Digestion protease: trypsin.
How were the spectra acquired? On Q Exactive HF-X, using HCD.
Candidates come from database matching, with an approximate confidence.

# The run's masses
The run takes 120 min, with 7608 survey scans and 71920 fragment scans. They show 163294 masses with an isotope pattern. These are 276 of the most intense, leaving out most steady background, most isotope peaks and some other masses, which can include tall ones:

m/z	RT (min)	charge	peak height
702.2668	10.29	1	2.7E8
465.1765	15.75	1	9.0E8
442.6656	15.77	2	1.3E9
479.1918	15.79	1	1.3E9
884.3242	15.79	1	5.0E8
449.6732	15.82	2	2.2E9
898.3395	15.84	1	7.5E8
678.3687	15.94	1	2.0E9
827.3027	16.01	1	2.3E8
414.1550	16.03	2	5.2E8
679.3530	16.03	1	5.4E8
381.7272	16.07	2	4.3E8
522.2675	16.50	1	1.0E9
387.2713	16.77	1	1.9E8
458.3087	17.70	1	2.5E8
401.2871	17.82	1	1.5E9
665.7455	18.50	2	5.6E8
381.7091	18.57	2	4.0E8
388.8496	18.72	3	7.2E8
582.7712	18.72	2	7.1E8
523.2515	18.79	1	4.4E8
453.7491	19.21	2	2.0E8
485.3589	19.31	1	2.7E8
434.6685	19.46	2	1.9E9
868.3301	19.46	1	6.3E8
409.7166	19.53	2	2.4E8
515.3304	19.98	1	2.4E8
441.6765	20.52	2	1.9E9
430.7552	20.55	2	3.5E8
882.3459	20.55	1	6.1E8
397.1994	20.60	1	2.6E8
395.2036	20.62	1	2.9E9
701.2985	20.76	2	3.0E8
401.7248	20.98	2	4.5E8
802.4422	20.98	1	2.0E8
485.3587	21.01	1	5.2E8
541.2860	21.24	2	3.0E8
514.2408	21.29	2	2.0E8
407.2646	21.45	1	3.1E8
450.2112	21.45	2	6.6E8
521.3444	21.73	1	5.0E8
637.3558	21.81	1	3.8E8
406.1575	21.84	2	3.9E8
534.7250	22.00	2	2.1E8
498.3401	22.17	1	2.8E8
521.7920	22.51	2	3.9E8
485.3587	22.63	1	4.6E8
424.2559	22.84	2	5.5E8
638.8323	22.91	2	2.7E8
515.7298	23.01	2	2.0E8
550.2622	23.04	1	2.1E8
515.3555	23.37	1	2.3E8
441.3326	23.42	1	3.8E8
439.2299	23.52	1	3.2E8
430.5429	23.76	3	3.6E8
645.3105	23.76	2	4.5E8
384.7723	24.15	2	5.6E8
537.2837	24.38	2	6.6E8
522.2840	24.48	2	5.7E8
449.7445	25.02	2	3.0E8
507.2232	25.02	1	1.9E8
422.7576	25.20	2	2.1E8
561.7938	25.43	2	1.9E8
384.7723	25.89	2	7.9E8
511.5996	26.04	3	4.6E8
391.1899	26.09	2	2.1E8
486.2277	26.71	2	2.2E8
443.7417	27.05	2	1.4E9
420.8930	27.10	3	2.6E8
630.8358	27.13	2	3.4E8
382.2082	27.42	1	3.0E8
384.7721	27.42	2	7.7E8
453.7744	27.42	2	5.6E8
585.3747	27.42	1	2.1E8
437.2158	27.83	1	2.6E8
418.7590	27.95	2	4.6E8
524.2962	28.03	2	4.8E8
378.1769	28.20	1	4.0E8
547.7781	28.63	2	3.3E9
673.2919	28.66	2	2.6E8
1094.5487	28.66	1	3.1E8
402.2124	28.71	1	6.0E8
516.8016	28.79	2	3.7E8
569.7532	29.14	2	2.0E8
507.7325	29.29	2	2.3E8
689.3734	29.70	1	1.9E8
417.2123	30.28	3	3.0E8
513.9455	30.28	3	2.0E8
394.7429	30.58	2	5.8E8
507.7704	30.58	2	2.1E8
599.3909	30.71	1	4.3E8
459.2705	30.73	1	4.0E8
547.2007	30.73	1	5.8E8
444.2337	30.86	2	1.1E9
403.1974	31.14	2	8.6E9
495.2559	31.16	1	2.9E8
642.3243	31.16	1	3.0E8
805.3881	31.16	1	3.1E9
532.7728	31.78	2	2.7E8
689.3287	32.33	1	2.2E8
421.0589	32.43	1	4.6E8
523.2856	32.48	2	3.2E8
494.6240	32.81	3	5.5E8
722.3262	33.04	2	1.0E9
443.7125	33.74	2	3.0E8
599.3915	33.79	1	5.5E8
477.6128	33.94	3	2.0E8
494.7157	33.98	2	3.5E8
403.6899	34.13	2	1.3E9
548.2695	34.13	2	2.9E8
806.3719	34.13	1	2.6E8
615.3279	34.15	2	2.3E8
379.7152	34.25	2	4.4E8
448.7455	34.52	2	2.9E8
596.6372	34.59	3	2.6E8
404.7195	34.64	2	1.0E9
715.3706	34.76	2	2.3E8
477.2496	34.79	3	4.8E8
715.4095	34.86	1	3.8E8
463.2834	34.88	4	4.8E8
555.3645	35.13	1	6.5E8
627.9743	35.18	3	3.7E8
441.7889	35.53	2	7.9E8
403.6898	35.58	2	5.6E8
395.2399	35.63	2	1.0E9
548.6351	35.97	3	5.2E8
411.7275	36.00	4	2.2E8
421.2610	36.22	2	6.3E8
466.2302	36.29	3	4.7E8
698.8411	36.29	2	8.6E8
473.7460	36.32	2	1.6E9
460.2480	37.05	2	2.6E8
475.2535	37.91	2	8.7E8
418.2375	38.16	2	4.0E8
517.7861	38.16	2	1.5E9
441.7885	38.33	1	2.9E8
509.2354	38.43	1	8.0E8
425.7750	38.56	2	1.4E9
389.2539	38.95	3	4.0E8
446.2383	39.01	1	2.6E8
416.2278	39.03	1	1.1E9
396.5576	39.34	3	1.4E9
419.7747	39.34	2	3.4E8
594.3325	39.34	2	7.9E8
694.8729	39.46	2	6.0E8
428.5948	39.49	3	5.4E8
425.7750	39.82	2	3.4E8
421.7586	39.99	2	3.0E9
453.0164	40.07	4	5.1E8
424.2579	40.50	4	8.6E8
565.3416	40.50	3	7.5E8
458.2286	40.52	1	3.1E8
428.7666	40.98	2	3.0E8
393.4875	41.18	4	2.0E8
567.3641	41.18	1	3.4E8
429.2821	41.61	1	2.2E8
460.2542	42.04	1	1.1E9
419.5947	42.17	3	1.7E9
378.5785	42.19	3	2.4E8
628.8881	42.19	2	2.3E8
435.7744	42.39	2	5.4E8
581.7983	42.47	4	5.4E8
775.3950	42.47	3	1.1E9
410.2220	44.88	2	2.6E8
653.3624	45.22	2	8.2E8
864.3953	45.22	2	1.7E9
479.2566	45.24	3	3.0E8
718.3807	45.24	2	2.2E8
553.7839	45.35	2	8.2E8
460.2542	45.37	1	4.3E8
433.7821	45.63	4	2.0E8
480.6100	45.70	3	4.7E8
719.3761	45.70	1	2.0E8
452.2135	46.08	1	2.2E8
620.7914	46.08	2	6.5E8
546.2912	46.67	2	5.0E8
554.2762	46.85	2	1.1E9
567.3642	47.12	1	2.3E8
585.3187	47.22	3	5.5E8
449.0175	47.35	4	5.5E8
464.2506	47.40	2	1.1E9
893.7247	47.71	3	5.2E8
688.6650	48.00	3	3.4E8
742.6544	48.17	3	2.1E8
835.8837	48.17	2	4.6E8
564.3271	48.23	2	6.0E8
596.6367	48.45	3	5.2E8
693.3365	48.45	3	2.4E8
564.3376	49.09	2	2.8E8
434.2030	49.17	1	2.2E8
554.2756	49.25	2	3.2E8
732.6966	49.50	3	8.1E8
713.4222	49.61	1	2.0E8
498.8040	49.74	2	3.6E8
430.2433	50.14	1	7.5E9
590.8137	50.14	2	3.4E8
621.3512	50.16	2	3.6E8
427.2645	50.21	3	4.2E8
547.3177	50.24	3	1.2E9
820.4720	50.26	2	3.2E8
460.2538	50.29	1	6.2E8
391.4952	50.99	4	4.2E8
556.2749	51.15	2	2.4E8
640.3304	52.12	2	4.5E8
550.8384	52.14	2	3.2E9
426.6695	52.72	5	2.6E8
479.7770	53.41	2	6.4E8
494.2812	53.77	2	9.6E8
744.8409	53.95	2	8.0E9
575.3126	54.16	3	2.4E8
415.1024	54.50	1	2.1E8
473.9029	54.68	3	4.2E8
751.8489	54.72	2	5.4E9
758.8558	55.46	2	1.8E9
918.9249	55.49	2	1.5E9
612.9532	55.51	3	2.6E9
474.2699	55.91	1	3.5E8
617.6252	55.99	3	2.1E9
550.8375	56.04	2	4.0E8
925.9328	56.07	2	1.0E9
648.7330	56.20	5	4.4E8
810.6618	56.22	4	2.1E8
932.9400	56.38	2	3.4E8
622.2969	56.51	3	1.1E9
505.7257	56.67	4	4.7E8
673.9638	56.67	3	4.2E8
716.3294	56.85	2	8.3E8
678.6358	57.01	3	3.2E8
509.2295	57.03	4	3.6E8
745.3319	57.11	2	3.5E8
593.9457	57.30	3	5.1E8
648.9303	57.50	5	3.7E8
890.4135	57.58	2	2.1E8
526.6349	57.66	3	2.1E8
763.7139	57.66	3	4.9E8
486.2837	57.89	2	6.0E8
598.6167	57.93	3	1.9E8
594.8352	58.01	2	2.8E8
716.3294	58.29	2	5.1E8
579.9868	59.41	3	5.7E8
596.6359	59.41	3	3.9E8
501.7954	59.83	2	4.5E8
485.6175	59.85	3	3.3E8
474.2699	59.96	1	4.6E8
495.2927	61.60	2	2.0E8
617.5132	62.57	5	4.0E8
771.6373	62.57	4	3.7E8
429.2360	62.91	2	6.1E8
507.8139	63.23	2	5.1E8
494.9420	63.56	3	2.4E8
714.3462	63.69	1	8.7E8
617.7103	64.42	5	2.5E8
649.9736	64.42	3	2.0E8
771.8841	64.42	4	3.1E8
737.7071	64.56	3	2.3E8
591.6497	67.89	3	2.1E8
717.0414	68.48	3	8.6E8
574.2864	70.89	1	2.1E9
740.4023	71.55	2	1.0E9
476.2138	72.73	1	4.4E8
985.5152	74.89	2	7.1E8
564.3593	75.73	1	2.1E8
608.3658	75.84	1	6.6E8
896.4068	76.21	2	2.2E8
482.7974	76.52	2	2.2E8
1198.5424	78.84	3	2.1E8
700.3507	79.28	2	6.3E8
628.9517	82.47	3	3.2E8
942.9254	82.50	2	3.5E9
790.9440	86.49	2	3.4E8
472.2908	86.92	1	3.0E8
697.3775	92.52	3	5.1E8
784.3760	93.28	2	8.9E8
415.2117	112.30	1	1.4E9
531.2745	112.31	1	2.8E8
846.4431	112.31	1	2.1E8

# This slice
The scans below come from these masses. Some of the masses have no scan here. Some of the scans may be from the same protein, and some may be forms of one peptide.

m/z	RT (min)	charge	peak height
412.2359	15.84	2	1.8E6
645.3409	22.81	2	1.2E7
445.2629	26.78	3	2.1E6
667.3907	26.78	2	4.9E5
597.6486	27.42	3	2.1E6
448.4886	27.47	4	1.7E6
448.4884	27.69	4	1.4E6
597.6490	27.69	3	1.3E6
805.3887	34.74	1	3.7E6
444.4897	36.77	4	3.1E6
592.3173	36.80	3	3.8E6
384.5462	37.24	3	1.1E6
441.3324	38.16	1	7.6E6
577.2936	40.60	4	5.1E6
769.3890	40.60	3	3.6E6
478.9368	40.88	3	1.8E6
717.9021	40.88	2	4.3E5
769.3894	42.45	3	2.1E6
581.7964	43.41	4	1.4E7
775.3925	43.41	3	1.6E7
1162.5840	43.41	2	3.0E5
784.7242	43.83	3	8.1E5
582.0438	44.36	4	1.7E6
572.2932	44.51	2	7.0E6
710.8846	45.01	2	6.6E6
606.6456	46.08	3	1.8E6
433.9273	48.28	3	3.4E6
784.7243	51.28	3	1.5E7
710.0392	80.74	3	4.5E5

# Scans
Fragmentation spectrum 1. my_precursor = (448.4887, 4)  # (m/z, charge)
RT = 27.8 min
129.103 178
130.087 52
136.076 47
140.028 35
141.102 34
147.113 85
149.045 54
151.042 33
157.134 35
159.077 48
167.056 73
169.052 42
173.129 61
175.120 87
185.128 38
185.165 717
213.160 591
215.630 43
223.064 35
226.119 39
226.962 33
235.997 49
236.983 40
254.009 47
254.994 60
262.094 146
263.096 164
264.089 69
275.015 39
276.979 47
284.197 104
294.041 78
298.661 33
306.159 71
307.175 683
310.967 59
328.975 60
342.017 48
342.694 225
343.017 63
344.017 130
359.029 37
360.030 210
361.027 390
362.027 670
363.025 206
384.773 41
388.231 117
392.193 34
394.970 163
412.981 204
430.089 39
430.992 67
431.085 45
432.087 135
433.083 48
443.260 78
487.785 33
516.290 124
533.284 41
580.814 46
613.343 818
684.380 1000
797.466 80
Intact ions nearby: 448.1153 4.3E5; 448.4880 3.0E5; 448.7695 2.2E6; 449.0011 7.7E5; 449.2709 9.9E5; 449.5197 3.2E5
Explained peaks:
147.11  y(1) +K
487.79  y(10)²⁺
580.81  y(12)²⁺ +DA
185.13  b(2) +LA
129.10  y(1)-H2O
130.09  y(1)-NH3
443.26  y(9)-H2O²⁺
157.13  a(2)
Suggested sequence: LAGEM(ox)LDAAEGKGSAVKK [toss-up, 60%]

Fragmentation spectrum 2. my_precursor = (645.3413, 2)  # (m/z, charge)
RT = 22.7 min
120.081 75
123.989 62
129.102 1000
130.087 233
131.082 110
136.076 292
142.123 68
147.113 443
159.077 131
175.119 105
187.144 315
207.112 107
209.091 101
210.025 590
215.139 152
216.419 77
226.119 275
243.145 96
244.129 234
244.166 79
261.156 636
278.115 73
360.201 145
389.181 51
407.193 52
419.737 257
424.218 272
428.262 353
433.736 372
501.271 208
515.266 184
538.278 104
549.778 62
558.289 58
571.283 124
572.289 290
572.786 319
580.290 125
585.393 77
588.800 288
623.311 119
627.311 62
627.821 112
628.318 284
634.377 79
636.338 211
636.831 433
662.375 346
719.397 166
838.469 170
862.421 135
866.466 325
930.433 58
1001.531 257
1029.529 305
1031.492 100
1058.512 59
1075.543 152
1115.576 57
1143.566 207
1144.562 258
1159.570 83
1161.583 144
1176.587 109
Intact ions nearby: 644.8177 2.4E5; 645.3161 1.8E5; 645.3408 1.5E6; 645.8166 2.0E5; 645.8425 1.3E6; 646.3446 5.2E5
Explained peaks:
147.11  y(1) +K
261.16  y(2) +N
424.22  y(3) +Y
571.28  y(4) +F
862.42  y(7) +PHG
428.26  b(4)
662.38  b(6) +PH
719.40  b(7) +G
360.20  b(7)²⁺
866.47  b(8) +F
433.74  b(8)²⁺
1029.53  b(9) +Y
515.27  b(9)²⁺
1143.57  b(10) +N
572.29  b(10)²⁺
129.10  y(1)-H2O
130.09  y(1)-NH3
243.15  y(2)-H2O
244.13  y(2)-NH3
407.19  y(3)-NH3
634.38  a(6)
838.47  a(8)
1001.53  a(9)
1115.58  a(10)
636.34  parent-H2O²⁺
636.83  parent-NH3²⁺
131.08  int(TG-CO)
159.08  int(TG)
278.12  int(YN)
120.08  imm. F
136.08  imm. Y
572.79  b(10)²⁺ 13C
1144.56  b(10) 13C
Suggested sequence: VTGR(me)PHGFYNK [near certain, 99%]

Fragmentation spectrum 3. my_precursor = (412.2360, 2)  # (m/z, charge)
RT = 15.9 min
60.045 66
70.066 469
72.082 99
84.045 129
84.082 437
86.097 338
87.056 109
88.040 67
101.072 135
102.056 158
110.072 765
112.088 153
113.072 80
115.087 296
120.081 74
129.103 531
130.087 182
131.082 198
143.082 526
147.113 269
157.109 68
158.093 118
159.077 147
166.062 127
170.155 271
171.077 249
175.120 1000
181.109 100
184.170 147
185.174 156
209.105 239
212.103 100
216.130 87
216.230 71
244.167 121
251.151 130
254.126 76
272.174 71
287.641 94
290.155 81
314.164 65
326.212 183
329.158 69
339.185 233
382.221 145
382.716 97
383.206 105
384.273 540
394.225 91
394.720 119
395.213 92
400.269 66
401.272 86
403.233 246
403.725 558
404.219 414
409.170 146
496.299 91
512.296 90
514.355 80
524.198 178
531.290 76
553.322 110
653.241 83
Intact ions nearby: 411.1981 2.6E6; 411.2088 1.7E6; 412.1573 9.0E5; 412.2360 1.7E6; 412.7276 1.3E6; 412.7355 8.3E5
Explained peaks:
175.12  y(1) +R
496.30  y(4) +LAH
553.32  y(5) +G
512.30  b(5)
157.11  y(1)-H2O
158.09  y(1)-NH3
254.13  b(2)-NH3
87.06  a(1)
403.23  parent-H2O²⁺
403.73  parent-NH3²⁺
86.10  imm. L/I
110.07  imm. H
112.09  imm. R-NH3
Suggested sequence: NRGLAHR [toss-up, 60%]

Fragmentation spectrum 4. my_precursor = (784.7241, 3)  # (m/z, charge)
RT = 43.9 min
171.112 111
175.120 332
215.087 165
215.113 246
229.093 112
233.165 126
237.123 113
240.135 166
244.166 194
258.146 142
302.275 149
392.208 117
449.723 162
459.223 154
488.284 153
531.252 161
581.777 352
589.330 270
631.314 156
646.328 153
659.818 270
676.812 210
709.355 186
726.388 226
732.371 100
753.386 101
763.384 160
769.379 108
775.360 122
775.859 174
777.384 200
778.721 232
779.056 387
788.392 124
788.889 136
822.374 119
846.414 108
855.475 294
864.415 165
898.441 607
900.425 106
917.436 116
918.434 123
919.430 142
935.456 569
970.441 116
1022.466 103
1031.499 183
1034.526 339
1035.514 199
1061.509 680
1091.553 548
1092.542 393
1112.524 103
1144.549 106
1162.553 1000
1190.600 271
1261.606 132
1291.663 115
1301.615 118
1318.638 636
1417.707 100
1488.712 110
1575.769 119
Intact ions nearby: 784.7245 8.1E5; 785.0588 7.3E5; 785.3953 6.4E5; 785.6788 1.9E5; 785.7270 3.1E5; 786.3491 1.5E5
Explained peaks:
175.12  y(1) +R
488.28  y(4) +ALT(fo)
589.33  y(5) +T
726.39  y(6) +H
392.21  y(7)²⁺ +G
898.44  y(8) +D
449.72  y(8)²⁺
1061.51  y(9) +Y
531.25  y(9)²⁺
1162.55  y(10) +T
581.78  y(10)²⁺
1261.61  y(11) +V
631.31  y(11)²⁺
1318.64  y(12) +G
659.82  y(12)²⁺
1417.71  y(13) +V
709.36  y(13)²⁺
1575.77  y(15) +SA
788.39  y(15)²⁺
1112.52  y(21)²⁺
777.38  b(7)
864.42  b(8) +S
935.46  b(9) +A
1034.53  b(10) +V
1091.55  b(11) +G
1190.60  b(12) +V
1291.66  b(13) +T
646.33  b(13)²⁺
1144.55  y(10)-H2O
1301.62  y(12)-NH3
846.41  b(8)-H2O
917.44  b(9)-H2O
918.43  b(9)-NH3
459.22  b(9)-H2O²⁺
778.72  parent-H2O³⁺
779.06  parent-NH3³⁺
171.11  int(AV)
240.14  int(VSA-H2O)
258.15  int(VSA)
788.89  y(15)²⁺ 13C
919.43  b(9)-NH3 13C
Suggested sequence: KYSQGNVSAVGVTYDGHTALT(fo)R [likely, 80%]; alternatively KYSQGNVSAVGVTYDGHT(fo)ALTR [long shot, 5%]

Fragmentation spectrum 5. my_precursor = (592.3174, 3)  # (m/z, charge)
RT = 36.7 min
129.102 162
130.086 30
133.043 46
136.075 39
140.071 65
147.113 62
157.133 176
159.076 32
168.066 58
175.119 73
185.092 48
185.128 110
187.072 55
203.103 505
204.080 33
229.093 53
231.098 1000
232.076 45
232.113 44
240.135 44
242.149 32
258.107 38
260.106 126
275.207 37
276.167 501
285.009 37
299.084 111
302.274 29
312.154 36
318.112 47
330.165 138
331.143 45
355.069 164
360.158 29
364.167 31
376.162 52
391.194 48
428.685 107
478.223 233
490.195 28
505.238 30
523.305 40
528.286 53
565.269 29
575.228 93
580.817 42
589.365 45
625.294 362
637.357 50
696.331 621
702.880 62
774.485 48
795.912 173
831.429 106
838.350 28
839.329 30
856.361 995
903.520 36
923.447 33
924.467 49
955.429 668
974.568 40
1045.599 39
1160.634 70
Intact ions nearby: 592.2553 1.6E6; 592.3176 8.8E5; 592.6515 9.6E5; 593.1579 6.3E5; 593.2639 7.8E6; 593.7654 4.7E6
Explained peaks:
147.11  y(1) +K
275.21  y(2) +K
589.37  y(6)
774.49  y(8) +GK
903.52  y(9) +E
974.57  y(10) +A
1045.60  y(11) +A
523.31  y(11)²⁺
1160.63  y(12) +D
580.82  y(12)²⁺
637.36  y(13)²⁺ +L
702.88  y(14)²⁺ +M
795.91  y(16)²⁺ +GE
831.43  y(17)²⁺ +A
185.13  b(2) +LA
242.15  b(3) +G
129.10  y(1)-H2O
130.09  y(1)-NH3
157.13  a(2)
Suggested sequence: LAGEMLDAAEGKGSAVKK [very likely, 90%]
Probable co-eluting peptide: TEVC(cam)AFSDTR/2 at m/z 593.26, with y(1) 175.12, b(2) 231.10, y(2) 276.17, b(3) 330.17, y(3) 391.19, y(4) 478.22, b(4) 490.20, y(5) 625.29, y(6) 696.33, y(7) 856.36, y(8) 955.43

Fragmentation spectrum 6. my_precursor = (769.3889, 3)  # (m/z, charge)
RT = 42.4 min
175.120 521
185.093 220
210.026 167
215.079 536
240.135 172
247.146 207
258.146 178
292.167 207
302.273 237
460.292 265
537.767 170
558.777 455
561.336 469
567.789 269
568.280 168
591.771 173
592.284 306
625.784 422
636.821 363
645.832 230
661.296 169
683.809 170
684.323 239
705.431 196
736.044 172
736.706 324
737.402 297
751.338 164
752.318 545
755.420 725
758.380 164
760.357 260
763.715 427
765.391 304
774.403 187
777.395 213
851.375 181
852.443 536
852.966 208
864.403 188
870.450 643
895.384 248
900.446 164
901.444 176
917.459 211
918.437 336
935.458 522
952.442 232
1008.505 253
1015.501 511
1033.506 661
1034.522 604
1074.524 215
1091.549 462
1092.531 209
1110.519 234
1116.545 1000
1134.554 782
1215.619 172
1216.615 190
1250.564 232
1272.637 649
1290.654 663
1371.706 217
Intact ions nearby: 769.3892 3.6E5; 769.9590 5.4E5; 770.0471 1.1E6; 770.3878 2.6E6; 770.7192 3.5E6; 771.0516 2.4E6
Explained peaks: -
Suggested sequence: none found

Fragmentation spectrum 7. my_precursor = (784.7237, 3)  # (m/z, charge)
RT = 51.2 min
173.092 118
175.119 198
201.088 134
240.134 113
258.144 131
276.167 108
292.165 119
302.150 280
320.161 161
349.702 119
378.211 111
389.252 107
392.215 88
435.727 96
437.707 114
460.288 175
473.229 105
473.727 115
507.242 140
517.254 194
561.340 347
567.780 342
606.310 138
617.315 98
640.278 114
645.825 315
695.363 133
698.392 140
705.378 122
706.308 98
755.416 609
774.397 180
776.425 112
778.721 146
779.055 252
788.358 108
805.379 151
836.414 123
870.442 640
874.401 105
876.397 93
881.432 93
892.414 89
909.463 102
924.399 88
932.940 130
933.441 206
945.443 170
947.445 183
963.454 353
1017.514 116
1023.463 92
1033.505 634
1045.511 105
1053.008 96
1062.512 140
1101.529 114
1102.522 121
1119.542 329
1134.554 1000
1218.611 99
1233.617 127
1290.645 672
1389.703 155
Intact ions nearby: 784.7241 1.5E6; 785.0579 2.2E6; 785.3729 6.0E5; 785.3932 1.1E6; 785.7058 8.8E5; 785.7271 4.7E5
Explained peaks:
175.12  y(1) +R
276.17  y(2) +T
389.25  y(3) +L
460.29  y(4) +A
561.34  y(5) +T
698.39  y(6) +H
349.70  y(6)²⁺
755.42  y(7) +G
378.21  y(7)²⁺
870.44  y(8) +D
435.73  y(8)²⁺
1033.51  y(9) +Y
517.25  y(9)²⁺
1134.55  y(10) +T
567.78  y(10)²⁺
1233.62  y(11) +V
617.32  y(11)²⁺
1290.65  y(12) +G
645.83  y(12)²⁺
1389.70  y(13) +V
695.36  y(13)²⁺
774.40  y(15)²⁺ +SA
909.46  y(18)²⁺ +GNV
320.16  b(2) +(fo)-KY
706.31  b(6)
805.38  b(7) +V
892.41  b(8) +S
963.45  b(9) +A
1062.51  b(10) +V
1119.54  b(11) +G
1218.61  b(12) +V
302.15  b(2)-H2O
788.36  b(7)-NH3
874.40  b(8)-H2O
437.71  b(8)-H2O²⁺
945.44  b(9)-H2O
473.23  b(9)-H2O²⁺
1101.53  b(11)-H2O
1102.52  b(11)-NH3
292.17  a(2)
778.72  parent-H2O³⁺
779.06  parent-NH3³⁺
173.09  int(TA)
240.13  int(VSA-H2O)
258.14  int(VSA)
473.73  b(9)-H2O²⁺ 13C
Suggested sequence: (fo)-KYSQGNVSAVGVTYDGHTALTR [very likely, 90%]

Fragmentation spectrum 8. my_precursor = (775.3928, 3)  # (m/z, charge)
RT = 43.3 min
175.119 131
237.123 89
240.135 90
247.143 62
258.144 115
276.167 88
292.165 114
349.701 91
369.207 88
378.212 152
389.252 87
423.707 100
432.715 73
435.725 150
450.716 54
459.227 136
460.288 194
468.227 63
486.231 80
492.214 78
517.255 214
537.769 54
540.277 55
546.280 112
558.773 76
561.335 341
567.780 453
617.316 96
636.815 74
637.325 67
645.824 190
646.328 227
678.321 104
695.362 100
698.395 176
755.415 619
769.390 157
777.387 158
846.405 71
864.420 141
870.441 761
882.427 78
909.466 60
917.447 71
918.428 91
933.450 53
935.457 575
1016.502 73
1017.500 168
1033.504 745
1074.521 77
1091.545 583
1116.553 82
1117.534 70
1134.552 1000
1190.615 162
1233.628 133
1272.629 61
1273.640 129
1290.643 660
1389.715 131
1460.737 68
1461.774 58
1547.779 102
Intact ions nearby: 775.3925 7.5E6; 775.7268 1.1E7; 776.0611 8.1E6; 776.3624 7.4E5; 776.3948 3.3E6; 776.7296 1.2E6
Relative to scan 7, the neutral mass is about 27.99 Da lighter. The peaks in common include scan 7's y(10)²⁺, y(11), y(11)²⁺, y(12), y(12)²⁺, y(13), y(13)²⁺ and y(18)²⁺. Moved by the same mass: that scan's b(2) to 292.17, b(6) to 678.32, b(7) to 777.39, b(8) to 864.42, b(9) to 935.46.
Explained peaks:
175.12  y(1) +R
276.17  y(2) +T
389.25  y(3) +L
460.29  y(4) +A
561.34  y(5) +T
698.40  y(6) +H
349.70  y(6)²⁺
755.42  y(7) +G
378.21  y(7)²⁺
870.44  y(8) +D
435.73  y(8)²⁺
1033.50  y(9) +Y
517.26  y(9)²⁺
1134.55  y(10) +T
567.78  y(10)²⁺
1233.63  y(11) +V
617.32  y(11)²⁺
1290.64  y(12) +G
645.82  y(12)²⁺
1389.72  y(13) +V
695.36  y(13)²⁺
1460.74  y(14) +A
1547.78  y(15) +S
909.47  y(18)²⁺ +GNV
292.17  b(2) +KY
678.32  b(6)
777.39  b(7) +V
864.42  b(8) +S
432.72  b(8)²⁺
935.46  b(9) +A
468.23  b(9)²⁺
1091.55  b(11) +VG
546.28  b(11)²⁺
1190.62  b(12) +V
646.33  b(13)²⁺ +T
882.43  b(17)²⁺
369.21  y(7)-H2O²⁺
1116.55  y(10)-H2O
1117.53  y(10)-NH3
558.77  y(10)-H2O²⁺
1272.63  y(12)-H2O
636.82  y(12)-H2O²⁺
846.41  b(8)-H2O
423.71  b(8)-H2O²⁺
917.45  b(9)-H2O
918.43  b(9)-NH3
459.23  b(9)-H2O²⁺
1017.50  b(10)-NH3
1074.52  b(11)-NH3
537.77  b(11)-NH3²⁺
1273.64  b(13)-H2O
637.33  b(13)-H2O²⁺
769.39  parent-H2O³⁺
240.14  int(VSA-H2O)
258.14  int(VSA)
Suggested sequence: KYSQGNVSAVGVTYDGHTALTR [near certain, 99%]

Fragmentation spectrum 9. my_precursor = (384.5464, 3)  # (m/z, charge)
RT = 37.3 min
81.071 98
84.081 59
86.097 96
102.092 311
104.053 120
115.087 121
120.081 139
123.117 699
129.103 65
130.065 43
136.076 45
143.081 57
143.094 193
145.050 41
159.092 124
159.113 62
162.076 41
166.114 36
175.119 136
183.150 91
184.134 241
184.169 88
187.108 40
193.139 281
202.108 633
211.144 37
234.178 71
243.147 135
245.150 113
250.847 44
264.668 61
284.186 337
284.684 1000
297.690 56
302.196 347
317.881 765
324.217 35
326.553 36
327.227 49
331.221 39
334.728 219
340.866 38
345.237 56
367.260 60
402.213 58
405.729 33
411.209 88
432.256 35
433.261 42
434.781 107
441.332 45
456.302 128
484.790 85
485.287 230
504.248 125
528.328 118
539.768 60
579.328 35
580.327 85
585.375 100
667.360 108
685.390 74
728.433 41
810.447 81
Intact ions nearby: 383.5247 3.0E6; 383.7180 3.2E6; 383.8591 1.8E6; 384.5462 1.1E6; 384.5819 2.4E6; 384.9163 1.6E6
Explained peaks:
175.12  y(1) +R
810.45  y(7)
405.73  y(7)²⁺
340.87  y(9)³⁺ +PL
411.21  b(4)-H2O
84.08  imm. K-NH3
86.10  imm. L/I
104.05  imm. M
120.08  imm. F
Suggested sequence: MPLSTTFAKR [toss-up, 60%]

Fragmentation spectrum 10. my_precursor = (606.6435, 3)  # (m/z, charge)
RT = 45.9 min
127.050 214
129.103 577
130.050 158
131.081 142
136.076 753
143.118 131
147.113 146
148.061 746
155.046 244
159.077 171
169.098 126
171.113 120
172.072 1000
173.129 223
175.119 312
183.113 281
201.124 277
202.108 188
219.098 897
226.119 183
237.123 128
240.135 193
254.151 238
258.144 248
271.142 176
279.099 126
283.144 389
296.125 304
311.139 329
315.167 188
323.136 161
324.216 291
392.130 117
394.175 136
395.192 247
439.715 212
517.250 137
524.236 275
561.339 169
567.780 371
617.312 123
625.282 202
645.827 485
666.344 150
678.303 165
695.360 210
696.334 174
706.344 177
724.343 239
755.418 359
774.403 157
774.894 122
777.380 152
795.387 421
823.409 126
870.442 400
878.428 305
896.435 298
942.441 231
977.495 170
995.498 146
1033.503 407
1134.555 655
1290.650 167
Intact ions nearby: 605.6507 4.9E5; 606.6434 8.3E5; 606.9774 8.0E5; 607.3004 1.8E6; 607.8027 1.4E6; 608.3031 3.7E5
Relative to scan 8, the neutral mass is about 506.25 Da lighter. Recurring here: that scan's y(9), y(9)²⁺, y(10), y(10)²⁺, y(11)²⁺, y(12), y(12)²⁺ and y(13)²⁺. Shifted by that mass: that scan's b(6) to 172.07 (b(2) here), b(7) to 271.14 (b(3) here).
Explained peaks:
175.12  y(1) +R
561.34  y(5)
755.42  y(7) +GH
870.44  y(8) +D
1033.50  y(9) +Y
517.25  y(9)²⁺
1134.56  y(10) +T
567.78  y(10)²⁺
617.31  y(11)²⁺ +V
1290.65  y(12) +G
645.83  y(12)²⁺
695.36  y(13)²⁺ +V
774.40  y(15)²⁺ +SA
172.07  b(2) +GN
271.14  b(3) +V
155.05  b(2)-NH3
240.14  int(VSA-H2O)
258.14  int(VSA)
315.17  int(SAVG)
136.08  imm. Y
Suggested sequence: GNVSAVGVTYDGHTALTR [near certain, 99%]

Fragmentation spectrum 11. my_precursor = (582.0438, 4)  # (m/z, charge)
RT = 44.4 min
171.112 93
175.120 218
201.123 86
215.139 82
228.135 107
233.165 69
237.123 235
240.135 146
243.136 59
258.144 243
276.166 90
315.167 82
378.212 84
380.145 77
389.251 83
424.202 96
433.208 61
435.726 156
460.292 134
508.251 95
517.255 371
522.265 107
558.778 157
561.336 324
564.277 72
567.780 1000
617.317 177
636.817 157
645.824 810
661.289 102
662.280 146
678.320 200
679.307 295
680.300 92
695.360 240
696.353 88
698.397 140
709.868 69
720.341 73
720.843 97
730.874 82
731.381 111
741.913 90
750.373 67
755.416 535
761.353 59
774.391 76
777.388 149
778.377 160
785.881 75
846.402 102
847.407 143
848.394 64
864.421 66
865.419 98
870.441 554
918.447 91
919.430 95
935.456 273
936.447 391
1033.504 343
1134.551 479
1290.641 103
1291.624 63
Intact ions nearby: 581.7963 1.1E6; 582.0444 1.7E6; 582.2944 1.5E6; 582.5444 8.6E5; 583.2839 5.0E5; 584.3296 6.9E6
Relative to scan 8, this peptide measures about 0.99 Da heavier. Recurring here: that scan's y(9), y(9)²⁺, y(10), y(10)²⁺, y(11)²⁺, y(12), y(12)²⁺ and y(13)²⁺. Shifted by that mass, divided by the ion's charge: that scan's b(6) to 679.31, b(7) to 778.38, b(8) to 865.42, b(8)²⁺ to 433.21, b(9) to 936.45.
Explained peaks:
175.12  y(1) +R
276.17  y(2) +T
389.25  y(3) +L
460.29  y(4) +A
561.34  y(5) +T
698.40  y(6) +H
755.42  y(7) +G
378.21  y(7)²⁺
870.44  y(8) +D
435.73  y(8)²⁺
1033.50  y(9) +Y
517.26  y(9)²⁺
1134.55  y(10) +T
567.78  y(10)²⁺
617.32  y(11)²⁺ +V
1290.64  y(12) +G
645.82  y(12)²⁺
695.36  y(13)²⁺ +V
730.87  y(14)²⁺ +A
774.39  y(15)²⁺ +S
564.28  b(5)
679.31  b(6) +N(deam)
778.38  b(7) +V
865.42  b(8) +S
433.21  b(8)²⁺
936.45  b(9) +A
785.88  b(15)²⁺
508.25  y(9)-H2O²⁺
558.78  y(10)-H2O²⁺
636.82  y(12)-H2O²⁺
661.29  b(6)-H2O
662.28  b(6)-NH3
761.35  b(7)-NH3
847.41  b(8)-H2O
848.39  b(8)-NH3
424.20  b(8)-H2O²⁺
918.45  b(9)-H2O
919.43  b(9)-NH3
171.11  int(AV)
201.12  int(VT)
215.14  int(LT)
228.14  int(AVG)
240.14  int(VSA-H2O)
258.14  int(VSA)
315.17  int(SAVG)
380.15  int(TYD)
731.38  y(14)²⁺ 13C
Suggested sequence: KYSQGN(deam)VSAVGVTYDGHTALTR [likely, 75%]; alternatively KYSQ(deam)GNVSAVGVTYDGHTALTR [long shot, 20%]

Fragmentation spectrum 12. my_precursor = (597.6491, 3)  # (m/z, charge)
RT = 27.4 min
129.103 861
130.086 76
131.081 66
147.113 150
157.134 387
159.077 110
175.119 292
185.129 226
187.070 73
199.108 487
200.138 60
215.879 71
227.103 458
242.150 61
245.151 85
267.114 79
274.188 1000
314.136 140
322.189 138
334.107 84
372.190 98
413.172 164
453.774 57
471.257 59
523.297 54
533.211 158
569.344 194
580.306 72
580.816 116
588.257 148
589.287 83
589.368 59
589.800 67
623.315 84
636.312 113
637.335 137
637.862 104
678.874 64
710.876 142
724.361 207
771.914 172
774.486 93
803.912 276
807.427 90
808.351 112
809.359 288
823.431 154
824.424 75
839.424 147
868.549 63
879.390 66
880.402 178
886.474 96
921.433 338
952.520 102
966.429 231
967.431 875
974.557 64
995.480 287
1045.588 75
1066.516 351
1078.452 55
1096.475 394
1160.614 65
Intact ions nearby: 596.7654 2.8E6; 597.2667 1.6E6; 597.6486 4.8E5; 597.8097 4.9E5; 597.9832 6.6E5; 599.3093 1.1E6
Against scan 5, this peptide measures about 16.00 Da heavier. Shared peaks include that scan's y(1), y(6), y(8), y(10), y(11), y(11)²⁺, y(12) and y(12)²⁺. Shifted by that mass, divided by the ion's charge: that scan's y(14)²⁺ to 710.88, y(16)²⁺ to 803.91, y(17)²⁺ to 839.42.
Explained peaks:
147.11  y(1) +K
589.37  y(6)
774.49  y(8) +GK
974.56  y(10) +AE
1045.59  y(11) +A
523.30  y(11)²⁺
1160.61  y(12) +D
580.82  y(12)²⁺
710.88  y(14)²⁺ +M(ox)L
803.91  y(16)²⁺ +GE
839.42  y(17)²⁺ +A
185.13  b(2) +LA
242.15  b(3) +G
129.10  y(1)-H2O
130.09  y(1)-NH3
678.87  y(14)-CH4SO²⁺
771.91  y(16)-CH4SO²⁺
807.43  y(17)-CH4SO²⁺
157.13  a(2)
Suggested sequence: LAGEM(ox)LDAAEGKGSAVKK [near certain, 99%]
Probable co-eluting peptide: KAGDVTYADVR/2 at m/z 597.81, with y(1) 175.12, b(2) 200.14, y(2) 274.19, b(4) 372.19, b(5) 471.26, y(5) 623.32, y(6) 724.36, y(7) 823.43, b(9) 921.43, y(9) 995.48, y(10) 1066.52

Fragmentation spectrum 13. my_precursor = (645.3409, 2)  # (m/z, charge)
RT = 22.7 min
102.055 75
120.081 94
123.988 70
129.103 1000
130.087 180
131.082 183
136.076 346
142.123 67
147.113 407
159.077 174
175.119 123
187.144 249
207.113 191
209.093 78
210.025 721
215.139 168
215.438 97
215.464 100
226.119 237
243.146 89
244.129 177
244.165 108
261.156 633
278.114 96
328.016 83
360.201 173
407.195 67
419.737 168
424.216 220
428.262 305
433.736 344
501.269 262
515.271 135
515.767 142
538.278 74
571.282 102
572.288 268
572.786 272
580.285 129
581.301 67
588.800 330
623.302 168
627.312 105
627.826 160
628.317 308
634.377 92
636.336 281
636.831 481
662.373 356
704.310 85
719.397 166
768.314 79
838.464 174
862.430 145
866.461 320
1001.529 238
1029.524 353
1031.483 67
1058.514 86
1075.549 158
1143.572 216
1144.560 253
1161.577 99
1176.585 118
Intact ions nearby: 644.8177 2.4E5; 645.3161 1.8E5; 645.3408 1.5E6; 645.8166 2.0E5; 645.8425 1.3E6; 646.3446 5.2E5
Same precursor as scan 2 and at about the same time. The peaks in common include scan 2's b(9)²⁺, b(10), b(10)²⁺, y(1), y(2), y(3), y(4) and y(7).
Explained peaks:
147.11  y(1) +K
261.16  y(2) +N
424.22  y(3) +Y
571.28  y(4) +F
628.32  y(5) +G
862.43  y(7) +PH
428.26  b(4)
662.37  b(6) +PH
719.40  b(7) +G
360.20  b(7)²⁺
866.46  b(8) +F
433.74  b(8)²⁺
1029.52  b(9) +Y
515.27  b(9)²⁺
1143.57  b(10) +N
572.29  b(10)²⁺
129.10  y(1)-H2O
130.09  y(1)-NH3
243.15  y(2)-H2O
244.13  y(2)-NH3
407.20  y(3)-NH3
634.38  a(6)
838.46  a(8)
1001.53  a(9)
636.34  parent-H2O²⁺
636.83  parent-NH3²⁺
131.08  int(TG-CO)
159.08  int(TG)
278.11  int(YN)
120.08  imm. F
136.08  imm. Y
572.79  b(10)²⁺ 13C
Suggested sequence: VTGR(me)PHGFYNK [near certain, 99%]

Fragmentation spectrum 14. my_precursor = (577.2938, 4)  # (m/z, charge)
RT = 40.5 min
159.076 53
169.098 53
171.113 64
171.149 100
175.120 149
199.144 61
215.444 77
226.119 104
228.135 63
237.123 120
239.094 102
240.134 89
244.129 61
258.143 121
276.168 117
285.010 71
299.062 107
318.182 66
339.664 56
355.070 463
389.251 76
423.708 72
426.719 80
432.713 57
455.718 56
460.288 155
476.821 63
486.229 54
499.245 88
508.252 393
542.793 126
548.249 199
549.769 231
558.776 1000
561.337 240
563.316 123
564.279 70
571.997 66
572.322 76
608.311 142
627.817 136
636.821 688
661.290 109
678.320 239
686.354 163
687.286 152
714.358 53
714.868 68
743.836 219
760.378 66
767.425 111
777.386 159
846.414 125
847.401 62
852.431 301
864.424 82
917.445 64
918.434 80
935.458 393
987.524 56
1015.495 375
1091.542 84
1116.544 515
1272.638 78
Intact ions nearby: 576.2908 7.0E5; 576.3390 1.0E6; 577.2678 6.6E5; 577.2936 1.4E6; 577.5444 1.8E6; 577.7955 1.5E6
Relative to scan 8, the neutral mass is about 18.01 Da lighter. Shared peaks include scan 8's b(8)²⁺, b(9), b(11), y(1), y(2), y(3), y(4) and y(5). Shifted by that mass, divided by the ion's charge: that scan's y(8) to 852.43, y(8)²⁺ to 426.72, y(9) to 1015.50, y(9)²⁺ to 508.25, y(10) to 1116.54.
Explained peaks:
175.12  y(1) +R
276.17  y(2) +T
389.25  y(3) +L
460.29  y(4) +A
561.34  y(5) +T
852.43  y(8) +D(-h2o)GH
426.72  y(8)²⁺
1015.50  y(9) +Y
508.25  y(9)²⁺
1116.54  y(10) +T
558.78  y(10)²⁺
608.31  y(11)²⁺ +V
1272.64  y(12) +G
636.82  y(12)²⁺
686.35  y(13)²⁺ +V
564.28  b(5)
678.32  b(6) +N
339.66  b(6)²⁺
777.39  b(7) +V
864.42  b(8) +S
432.71  b(8)²⁺
935.46  b(9) +A
1091.54  b(11) +VG
499.25  y(9)-H2O²⁺
549.77  y(10)-H2O²⁺
627.82  y(12)-H2O²⁺
661.29  b(6)-NH3
846.41  b(8)-H2O
847.40  b(8)-NH3
423.71  b(8)-H2O²⁺
917.45  b(9)-H2O
918.43  b(9)-NH3
159.08  int(SA)
171.11  int(AV)
228.14  int(AVG)
240.13  int(VSA-H2O)
258.14  int(VSA)
Suggested sequence: KYSQGNVSAVGVTYD(-h2o)GHTALTR [very likely, 85%]

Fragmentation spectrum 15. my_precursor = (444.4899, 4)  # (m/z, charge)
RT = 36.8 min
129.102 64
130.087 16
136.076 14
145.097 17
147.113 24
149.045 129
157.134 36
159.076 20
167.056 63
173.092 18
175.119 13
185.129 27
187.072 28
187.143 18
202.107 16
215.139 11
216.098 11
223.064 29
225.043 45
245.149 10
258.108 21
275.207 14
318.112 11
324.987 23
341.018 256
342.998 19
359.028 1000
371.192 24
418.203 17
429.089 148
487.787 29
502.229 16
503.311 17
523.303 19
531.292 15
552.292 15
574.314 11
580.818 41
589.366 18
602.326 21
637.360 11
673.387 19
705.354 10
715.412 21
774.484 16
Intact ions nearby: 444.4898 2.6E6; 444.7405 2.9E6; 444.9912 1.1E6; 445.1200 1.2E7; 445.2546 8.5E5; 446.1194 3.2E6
Same neutral mass as scan 5, at another charge and at about the same time. Recurring here: scan 5's b(2), y(1), y(2), y(6), y(8), y(11)²⁺, y(12)²⁺ and y(13)²⁺.
Explained peaks:
147.11  y(1) +K
275.21  y(2) +K
589.37  y(6)
774.48  y(8) +GK
487.79  y(10)²⁺ +AE
523.30  y(11)²⁺ +A
580.82  y(12)²⁺ +D
637.36  y(13)²⁺ +L
185.13  b(2) +LA
371.19  b(4) +GE
502.23  b(5) +M
129.10  y(1)-H2O
130.09  y(1)-NH3
157.13  a(2)
Suggested sequence: LAGEMLDAAEGKGSAVKK [very likely, 90%]

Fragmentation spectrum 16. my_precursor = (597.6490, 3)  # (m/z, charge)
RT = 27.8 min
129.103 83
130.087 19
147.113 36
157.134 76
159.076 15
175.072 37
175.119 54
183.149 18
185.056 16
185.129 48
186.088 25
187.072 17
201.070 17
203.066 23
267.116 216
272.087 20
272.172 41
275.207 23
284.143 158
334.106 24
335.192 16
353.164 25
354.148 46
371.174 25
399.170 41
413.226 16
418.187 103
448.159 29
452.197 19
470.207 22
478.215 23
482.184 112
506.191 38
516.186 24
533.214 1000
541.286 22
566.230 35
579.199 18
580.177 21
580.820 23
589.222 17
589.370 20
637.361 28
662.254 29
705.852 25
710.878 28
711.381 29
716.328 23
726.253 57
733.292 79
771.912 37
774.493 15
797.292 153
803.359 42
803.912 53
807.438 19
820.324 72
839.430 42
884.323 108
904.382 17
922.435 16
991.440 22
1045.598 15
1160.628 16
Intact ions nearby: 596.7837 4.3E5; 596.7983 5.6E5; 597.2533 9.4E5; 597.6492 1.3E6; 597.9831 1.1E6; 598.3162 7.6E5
The same precursor as scan 12 and at about the same time. The peaks in common include scan 12's y(6), y(8), y(11), y(12), y(12)²⁺, y(14)²⁺, y(16)²⁺ and y(17)²⁺.
Explained peaks:
147.11  y(1) +K
275.21  y(2) +K
589.37  y(6)
774.49  y(8) +GK
1045.60  y(11) +AAE
1160.63  y(12) +D
580.82  y(12)²⁺
637.36  y(13)²⁺ +L
710.88  y(14)²⁺ +M(ox)
803.91  y(16)²⁺ +GE
839.43  y(17)²⁺ +A
185.13  b(2) +LA
129.10  y(1)-H2O
130.09  y(1)-NH3
771.91  y(16)-CH4SO²⁺
157.13  a(2)
711.38  y(14)²⁺ 13C
Suggested sequence: LAGEM(ox)LDAAEGKGSAVKK [very likely, 90%]
Probable co-eluting peptide: DSSTSSYMTSK/2 at m/z 597.25, with b(2) 203.07, y(3) 335.19, y(6) 716.33, y(7) 803.36, y(9) 991.44

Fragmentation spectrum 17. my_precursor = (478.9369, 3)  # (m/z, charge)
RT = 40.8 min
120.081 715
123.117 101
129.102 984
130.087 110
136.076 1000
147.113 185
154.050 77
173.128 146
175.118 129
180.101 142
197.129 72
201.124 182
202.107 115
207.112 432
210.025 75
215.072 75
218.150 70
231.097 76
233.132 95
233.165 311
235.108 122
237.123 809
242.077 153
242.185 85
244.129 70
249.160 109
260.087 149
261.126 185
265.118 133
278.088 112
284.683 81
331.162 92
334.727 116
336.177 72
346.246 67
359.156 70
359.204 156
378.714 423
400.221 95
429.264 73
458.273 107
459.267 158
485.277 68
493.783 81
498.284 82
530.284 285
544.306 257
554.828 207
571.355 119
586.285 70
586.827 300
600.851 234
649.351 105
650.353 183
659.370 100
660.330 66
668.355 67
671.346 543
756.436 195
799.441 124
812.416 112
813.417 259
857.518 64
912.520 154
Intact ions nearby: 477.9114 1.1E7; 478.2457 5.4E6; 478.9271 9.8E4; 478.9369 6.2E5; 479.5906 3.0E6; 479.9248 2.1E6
Explained peaks:
175.12  y(1) +R
359.20  y(3) +PS
458.27  y(4) +V
571.36  y(5) +I
857.52  y(8) +TGK
429.26  y(8)²⁺
493.78  y(9)²⁺ +E
544.31  y(10)²⁺ +T
600.85  y(11)²⁺ +I
235.11  b(2) +AY
485.28  y(9)-NH3²⁺
530.28  b(10)-NH3²⁺
207.11  a(2)
136.08  imm. Y
Suggested sequence: AYITETGKIVPSR [near certain, 99%]

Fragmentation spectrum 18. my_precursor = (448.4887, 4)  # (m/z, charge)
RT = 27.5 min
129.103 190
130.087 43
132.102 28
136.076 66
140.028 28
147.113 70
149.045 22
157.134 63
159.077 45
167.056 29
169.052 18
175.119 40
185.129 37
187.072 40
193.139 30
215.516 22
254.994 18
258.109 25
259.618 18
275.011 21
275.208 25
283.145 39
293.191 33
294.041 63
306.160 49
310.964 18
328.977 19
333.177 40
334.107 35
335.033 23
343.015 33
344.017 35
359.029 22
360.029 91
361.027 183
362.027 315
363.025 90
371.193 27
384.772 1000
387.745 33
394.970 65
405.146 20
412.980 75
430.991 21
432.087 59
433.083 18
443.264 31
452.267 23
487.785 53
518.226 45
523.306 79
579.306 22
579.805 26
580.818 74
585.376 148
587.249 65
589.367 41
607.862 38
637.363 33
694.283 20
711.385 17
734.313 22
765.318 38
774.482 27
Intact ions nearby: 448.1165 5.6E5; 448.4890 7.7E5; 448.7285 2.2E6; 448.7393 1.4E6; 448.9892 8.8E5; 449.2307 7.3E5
The same neutral mass as scan 12, at another charge and at about the same time. Shared peaks include that scan's b(2), y(1), y(6), y(8), y(11)²⁺ and y(12)²⁺.
Explained peaks:
147.11  y(1) +K
275.21  y(2) +K
589.37  y(6)
774.48  y(8) +GK
387.75  y(8)²⁺
452.27  y(9)²⁺ +E
487.79  y(10)²⁺ +A
523.31  y(11)²⁺ +A
580.82  y(12)²⁺ +D
637.36  y(13)²⁺ +L
185.13  b(2) +LA
371.19  b(4) +GE
518.23  b(5) +M(ox)
129.10  y(1)-H2O
130.09  y(1)-NH3
443.26  y(9)-H2O²⁺
157.13  a(2)
Suggested sequence: LAGEM(ox)LDAAEGKGSAVKK [near certain, 99%]

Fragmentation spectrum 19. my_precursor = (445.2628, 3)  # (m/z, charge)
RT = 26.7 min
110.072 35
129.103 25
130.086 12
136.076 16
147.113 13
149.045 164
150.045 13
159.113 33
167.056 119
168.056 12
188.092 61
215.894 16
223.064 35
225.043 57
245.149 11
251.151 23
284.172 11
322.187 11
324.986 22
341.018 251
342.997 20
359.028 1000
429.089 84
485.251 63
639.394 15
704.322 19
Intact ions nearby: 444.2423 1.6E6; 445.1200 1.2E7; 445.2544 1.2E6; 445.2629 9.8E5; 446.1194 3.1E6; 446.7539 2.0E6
Explained peaks:
147.11  y(1) +K
284.17  y(2) +H
639.39  y(5) +NKI
251.15  b(2) +HL
322.19  b(3) +A
485.25  b(4) +Y
129.10  y(1)-H2O
130.09  y(1)-NH3
110.07  imm. H
136.08  imm. Y
Suggested sequence: HLAYPINKIHK [very likely, 90%]

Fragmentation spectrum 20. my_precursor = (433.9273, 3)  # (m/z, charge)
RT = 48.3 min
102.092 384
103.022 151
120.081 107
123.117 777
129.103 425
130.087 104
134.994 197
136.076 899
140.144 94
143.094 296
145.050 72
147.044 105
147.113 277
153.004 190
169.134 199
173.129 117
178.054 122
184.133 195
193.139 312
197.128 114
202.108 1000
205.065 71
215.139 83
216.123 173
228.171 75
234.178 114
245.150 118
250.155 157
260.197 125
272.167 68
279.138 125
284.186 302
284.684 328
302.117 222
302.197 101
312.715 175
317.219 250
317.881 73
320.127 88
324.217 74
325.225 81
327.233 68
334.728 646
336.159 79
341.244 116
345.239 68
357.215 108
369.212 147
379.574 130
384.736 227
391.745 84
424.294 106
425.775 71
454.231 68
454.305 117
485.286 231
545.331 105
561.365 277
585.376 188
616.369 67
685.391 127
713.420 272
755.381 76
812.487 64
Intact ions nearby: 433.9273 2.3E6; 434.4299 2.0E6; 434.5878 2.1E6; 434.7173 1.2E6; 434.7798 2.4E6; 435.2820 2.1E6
Explained peaks:
147.11  y(1) +K
260.20  y(2) +I
545.33  y(5) +GVE
616.37  y(6) +A
713.42  y(7) +P
357.22  y(7)²⁺
812.49  y(8) +V
379.57  y(11)³⁺ +PVK
129.10  y(1)-H2O
130.09  y(1)-NH3
136.08  imm. Y
Suggested sequence: YPVKVPAGVEIK [near certain, 99%]

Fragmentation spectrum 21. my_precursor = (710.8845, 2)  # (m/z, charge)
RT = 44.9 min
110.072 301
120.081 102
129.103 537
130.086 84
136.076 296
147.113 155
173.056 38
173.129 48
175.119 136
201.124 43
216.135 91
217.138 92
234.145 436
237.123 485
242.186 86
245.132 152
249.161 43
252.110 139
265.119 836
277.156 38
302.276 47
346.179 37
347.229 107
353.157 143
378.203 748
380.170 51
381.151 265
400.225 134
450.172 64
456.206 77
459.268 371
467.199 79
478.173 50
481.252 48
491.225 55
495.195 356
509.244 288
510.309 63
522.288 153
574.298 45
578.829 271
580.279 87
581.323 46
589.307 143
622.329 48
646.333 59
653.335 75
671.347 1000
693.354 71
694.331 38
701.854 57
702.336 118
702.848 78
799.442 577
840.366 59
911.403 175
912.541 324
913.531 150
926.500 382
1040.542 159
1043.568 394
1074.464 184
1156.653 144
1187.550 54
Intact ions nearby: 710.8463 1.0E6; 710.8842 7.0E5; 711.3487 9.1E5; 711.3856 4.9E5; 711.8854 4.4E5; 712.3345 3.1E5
Explained peaks:
175.12  y(1) +R
459.27  y(4) +NLG
622.33  y(5) +Y
799.44  b(9)
574.30  y(12)-H2O²⁺
136.08  imm. Y
Suggested sequence: VRGSAVGTAYNLGR [toss-up, 50%]; alternatively MIARRFGGANATR [long shot, 25%]
Probable co-eluting peptide: DGAHNPTFAYISK/2 at m/z 710.85, with y(1) 147.11, b(2) 173.06, y(2) 234.15, y(3) 347.23, b(4) 381.15, b(5) 495.20, b(8) 840.37, b(9) 911.40, y(8) 926.50, y(9) 1040.54, b(10) 1074.46, b(11) 1187.55

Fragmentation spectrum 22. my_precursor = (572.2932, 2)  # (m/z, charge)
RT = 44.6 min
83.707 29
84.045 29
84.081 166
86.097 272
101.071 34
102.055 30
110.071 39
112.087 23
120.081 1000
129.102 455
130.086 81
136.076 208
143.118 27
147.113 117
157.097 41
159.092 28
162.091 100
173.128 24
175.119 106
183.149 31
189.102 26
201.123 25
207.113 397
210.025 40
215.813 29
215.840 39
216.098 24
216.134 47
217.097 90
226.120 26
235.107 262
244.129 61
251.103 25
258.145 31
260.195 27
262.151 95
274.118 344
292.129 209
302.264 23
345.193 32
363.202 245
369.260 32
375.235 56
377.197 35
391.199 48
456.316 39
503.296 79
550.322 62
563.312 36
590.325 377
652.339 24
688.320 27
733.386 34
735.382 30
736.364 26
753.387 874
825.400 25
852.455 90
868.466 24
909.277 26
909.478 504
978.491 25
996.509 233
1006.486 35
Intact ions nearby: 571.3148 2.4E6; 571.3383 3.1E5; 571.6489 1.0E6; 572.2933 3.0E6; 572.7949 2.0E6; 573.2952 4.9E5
Explained peaks:
175.12  y(1) +R
262.15  y(2) +S
375.24  y(3) +I
503.30  y(4) +Q
590.33  y(5) +S
753.39  y(6) +Y
377.20  y(6)²⁺
852.46  y(7) +V
909.48  y(8) +G
996.51  y(9) +S
235.11  b(2) +FS
292.13  b(3) +G
391.20  b(4) +V
735.38  y(6)-H2O
736.36  y(6)-NH3
978.49  y(9)-H2O
217.10  b(2)-H2O
274.12  b(3)-H2O
207.11  a(2)
363.20  a(4)
129.10  int(GV-CO)
157.10  int(GV)
173.13  int(IS-CO)
201.12  int(IS)
216.10  int(SQ)
226.12  int(SGV-H2O)
244.13  int(SGV)
251.10  int(YS)
84.05  imm. Q-NH3
86.10  imm. L/I
101.07  imm. Q
112.09  imm. R-NH3
120.08  imm. F
136.08  imm. Y
Suggested sequence: FSGVYSQISR [near certain, 99%]

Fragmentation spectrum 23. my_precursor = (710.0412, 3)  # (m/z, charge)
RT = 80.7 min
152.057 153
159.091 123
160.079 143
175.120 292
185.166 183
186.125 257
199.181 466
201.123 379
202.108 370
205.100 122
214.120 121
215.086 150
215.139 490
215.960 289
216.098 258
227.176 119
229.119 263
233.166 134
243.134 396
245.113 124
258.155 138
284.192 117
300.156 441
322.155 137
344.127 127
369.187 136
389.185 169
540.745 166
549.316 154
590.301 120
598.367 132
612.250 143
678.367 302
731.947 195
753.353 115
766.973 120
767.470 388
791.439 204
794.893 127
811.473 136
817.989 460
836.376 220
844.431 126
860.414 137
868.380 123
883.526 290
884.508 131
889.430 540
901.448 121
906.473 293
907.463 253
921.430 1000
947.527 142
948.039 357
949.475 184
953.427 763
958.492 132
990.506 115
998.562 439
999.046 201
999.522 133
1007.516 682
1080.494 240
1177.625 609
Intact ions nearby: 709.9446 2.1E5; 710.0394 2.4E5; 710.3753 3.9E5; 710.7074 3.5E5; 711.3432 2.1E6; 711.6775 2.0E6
Explained peaks:
175.12  y(1) +R
590.30  y(5)
Suggested sequence: GLGLGC(cam)ARALAGAGVDVVMNAR [toss-up, 45%]; alternatively AANMIC(cam)AVLRNGERLAAAAR [long shot, 15%]

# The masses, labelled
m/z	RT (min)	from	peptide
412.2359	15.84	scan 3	NRGLAHR (uncertain)
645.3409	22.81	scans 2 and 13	VTGR(me)PHGFYNK
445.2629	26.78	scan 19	HLAYPINKIHK
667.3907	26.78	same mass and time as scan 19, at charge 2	HLAYPINKIHK
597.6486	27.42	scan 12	LAGEM(ox)LDAAEGKGSAVKK
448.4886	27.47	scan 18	LAGEM(ox)LDAAEGKGSAVKK
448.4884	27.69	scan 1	LAGEM(ox)LDAAEGKGSAVKK (uncertain)
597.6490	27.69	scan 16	LAGEM(ox)LDAAEGKGSAVKK
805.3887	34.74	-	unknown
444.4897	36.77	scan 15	LAGEMLDAAEGKGSAVKK
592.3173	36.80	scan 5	LAGEMLDAAEGKGSAVKK
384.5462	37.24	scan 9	MPLSTTFAKR (uncertain)
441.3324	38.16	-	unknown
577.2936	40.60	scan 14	KYSQGNVSAVGVTYD(-h2o)GHTALTR
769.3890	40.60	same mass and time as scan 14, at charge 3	KYSQGNVSAVGVTYD(-h2o)GHTALTR
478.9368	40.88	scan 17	AYITETGKIVPSR
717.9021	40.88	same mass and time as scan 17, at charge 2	AYITETGKIVPSR
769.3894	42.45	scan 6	unknown
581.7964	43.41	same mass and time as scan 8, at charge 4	KYSQGNVSAVGVTYDGHTALTR
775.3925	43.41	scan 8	KYSQGNVSAVGVTYDGHTALTR
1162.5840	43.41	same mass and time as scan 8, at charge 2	KYSQGNVSAVGVTYDGHTALTR
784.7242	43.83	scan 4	KYSQGNVSAVGVTYDGHTALT(fo)R (site uncertain)
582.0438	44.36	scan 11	KYSQGN(deam)VSAVGVTYDGHTALTR (site uncertain)
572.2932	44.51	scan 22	FSGVYSQISR
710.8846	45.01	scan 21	VRGSAVGTAYNLGR (uncertain)
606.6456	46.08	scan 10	GNVSAVGVTYDGHTALTR
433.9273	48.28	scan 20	YPVKVPAGVEIK
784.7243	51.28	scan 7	(fo)-KYSQGNVSAVGVTYDGHTALTR
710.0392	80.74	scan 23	GLGLGC(cam)ARALAGAGVDVVMNAR (only a guess)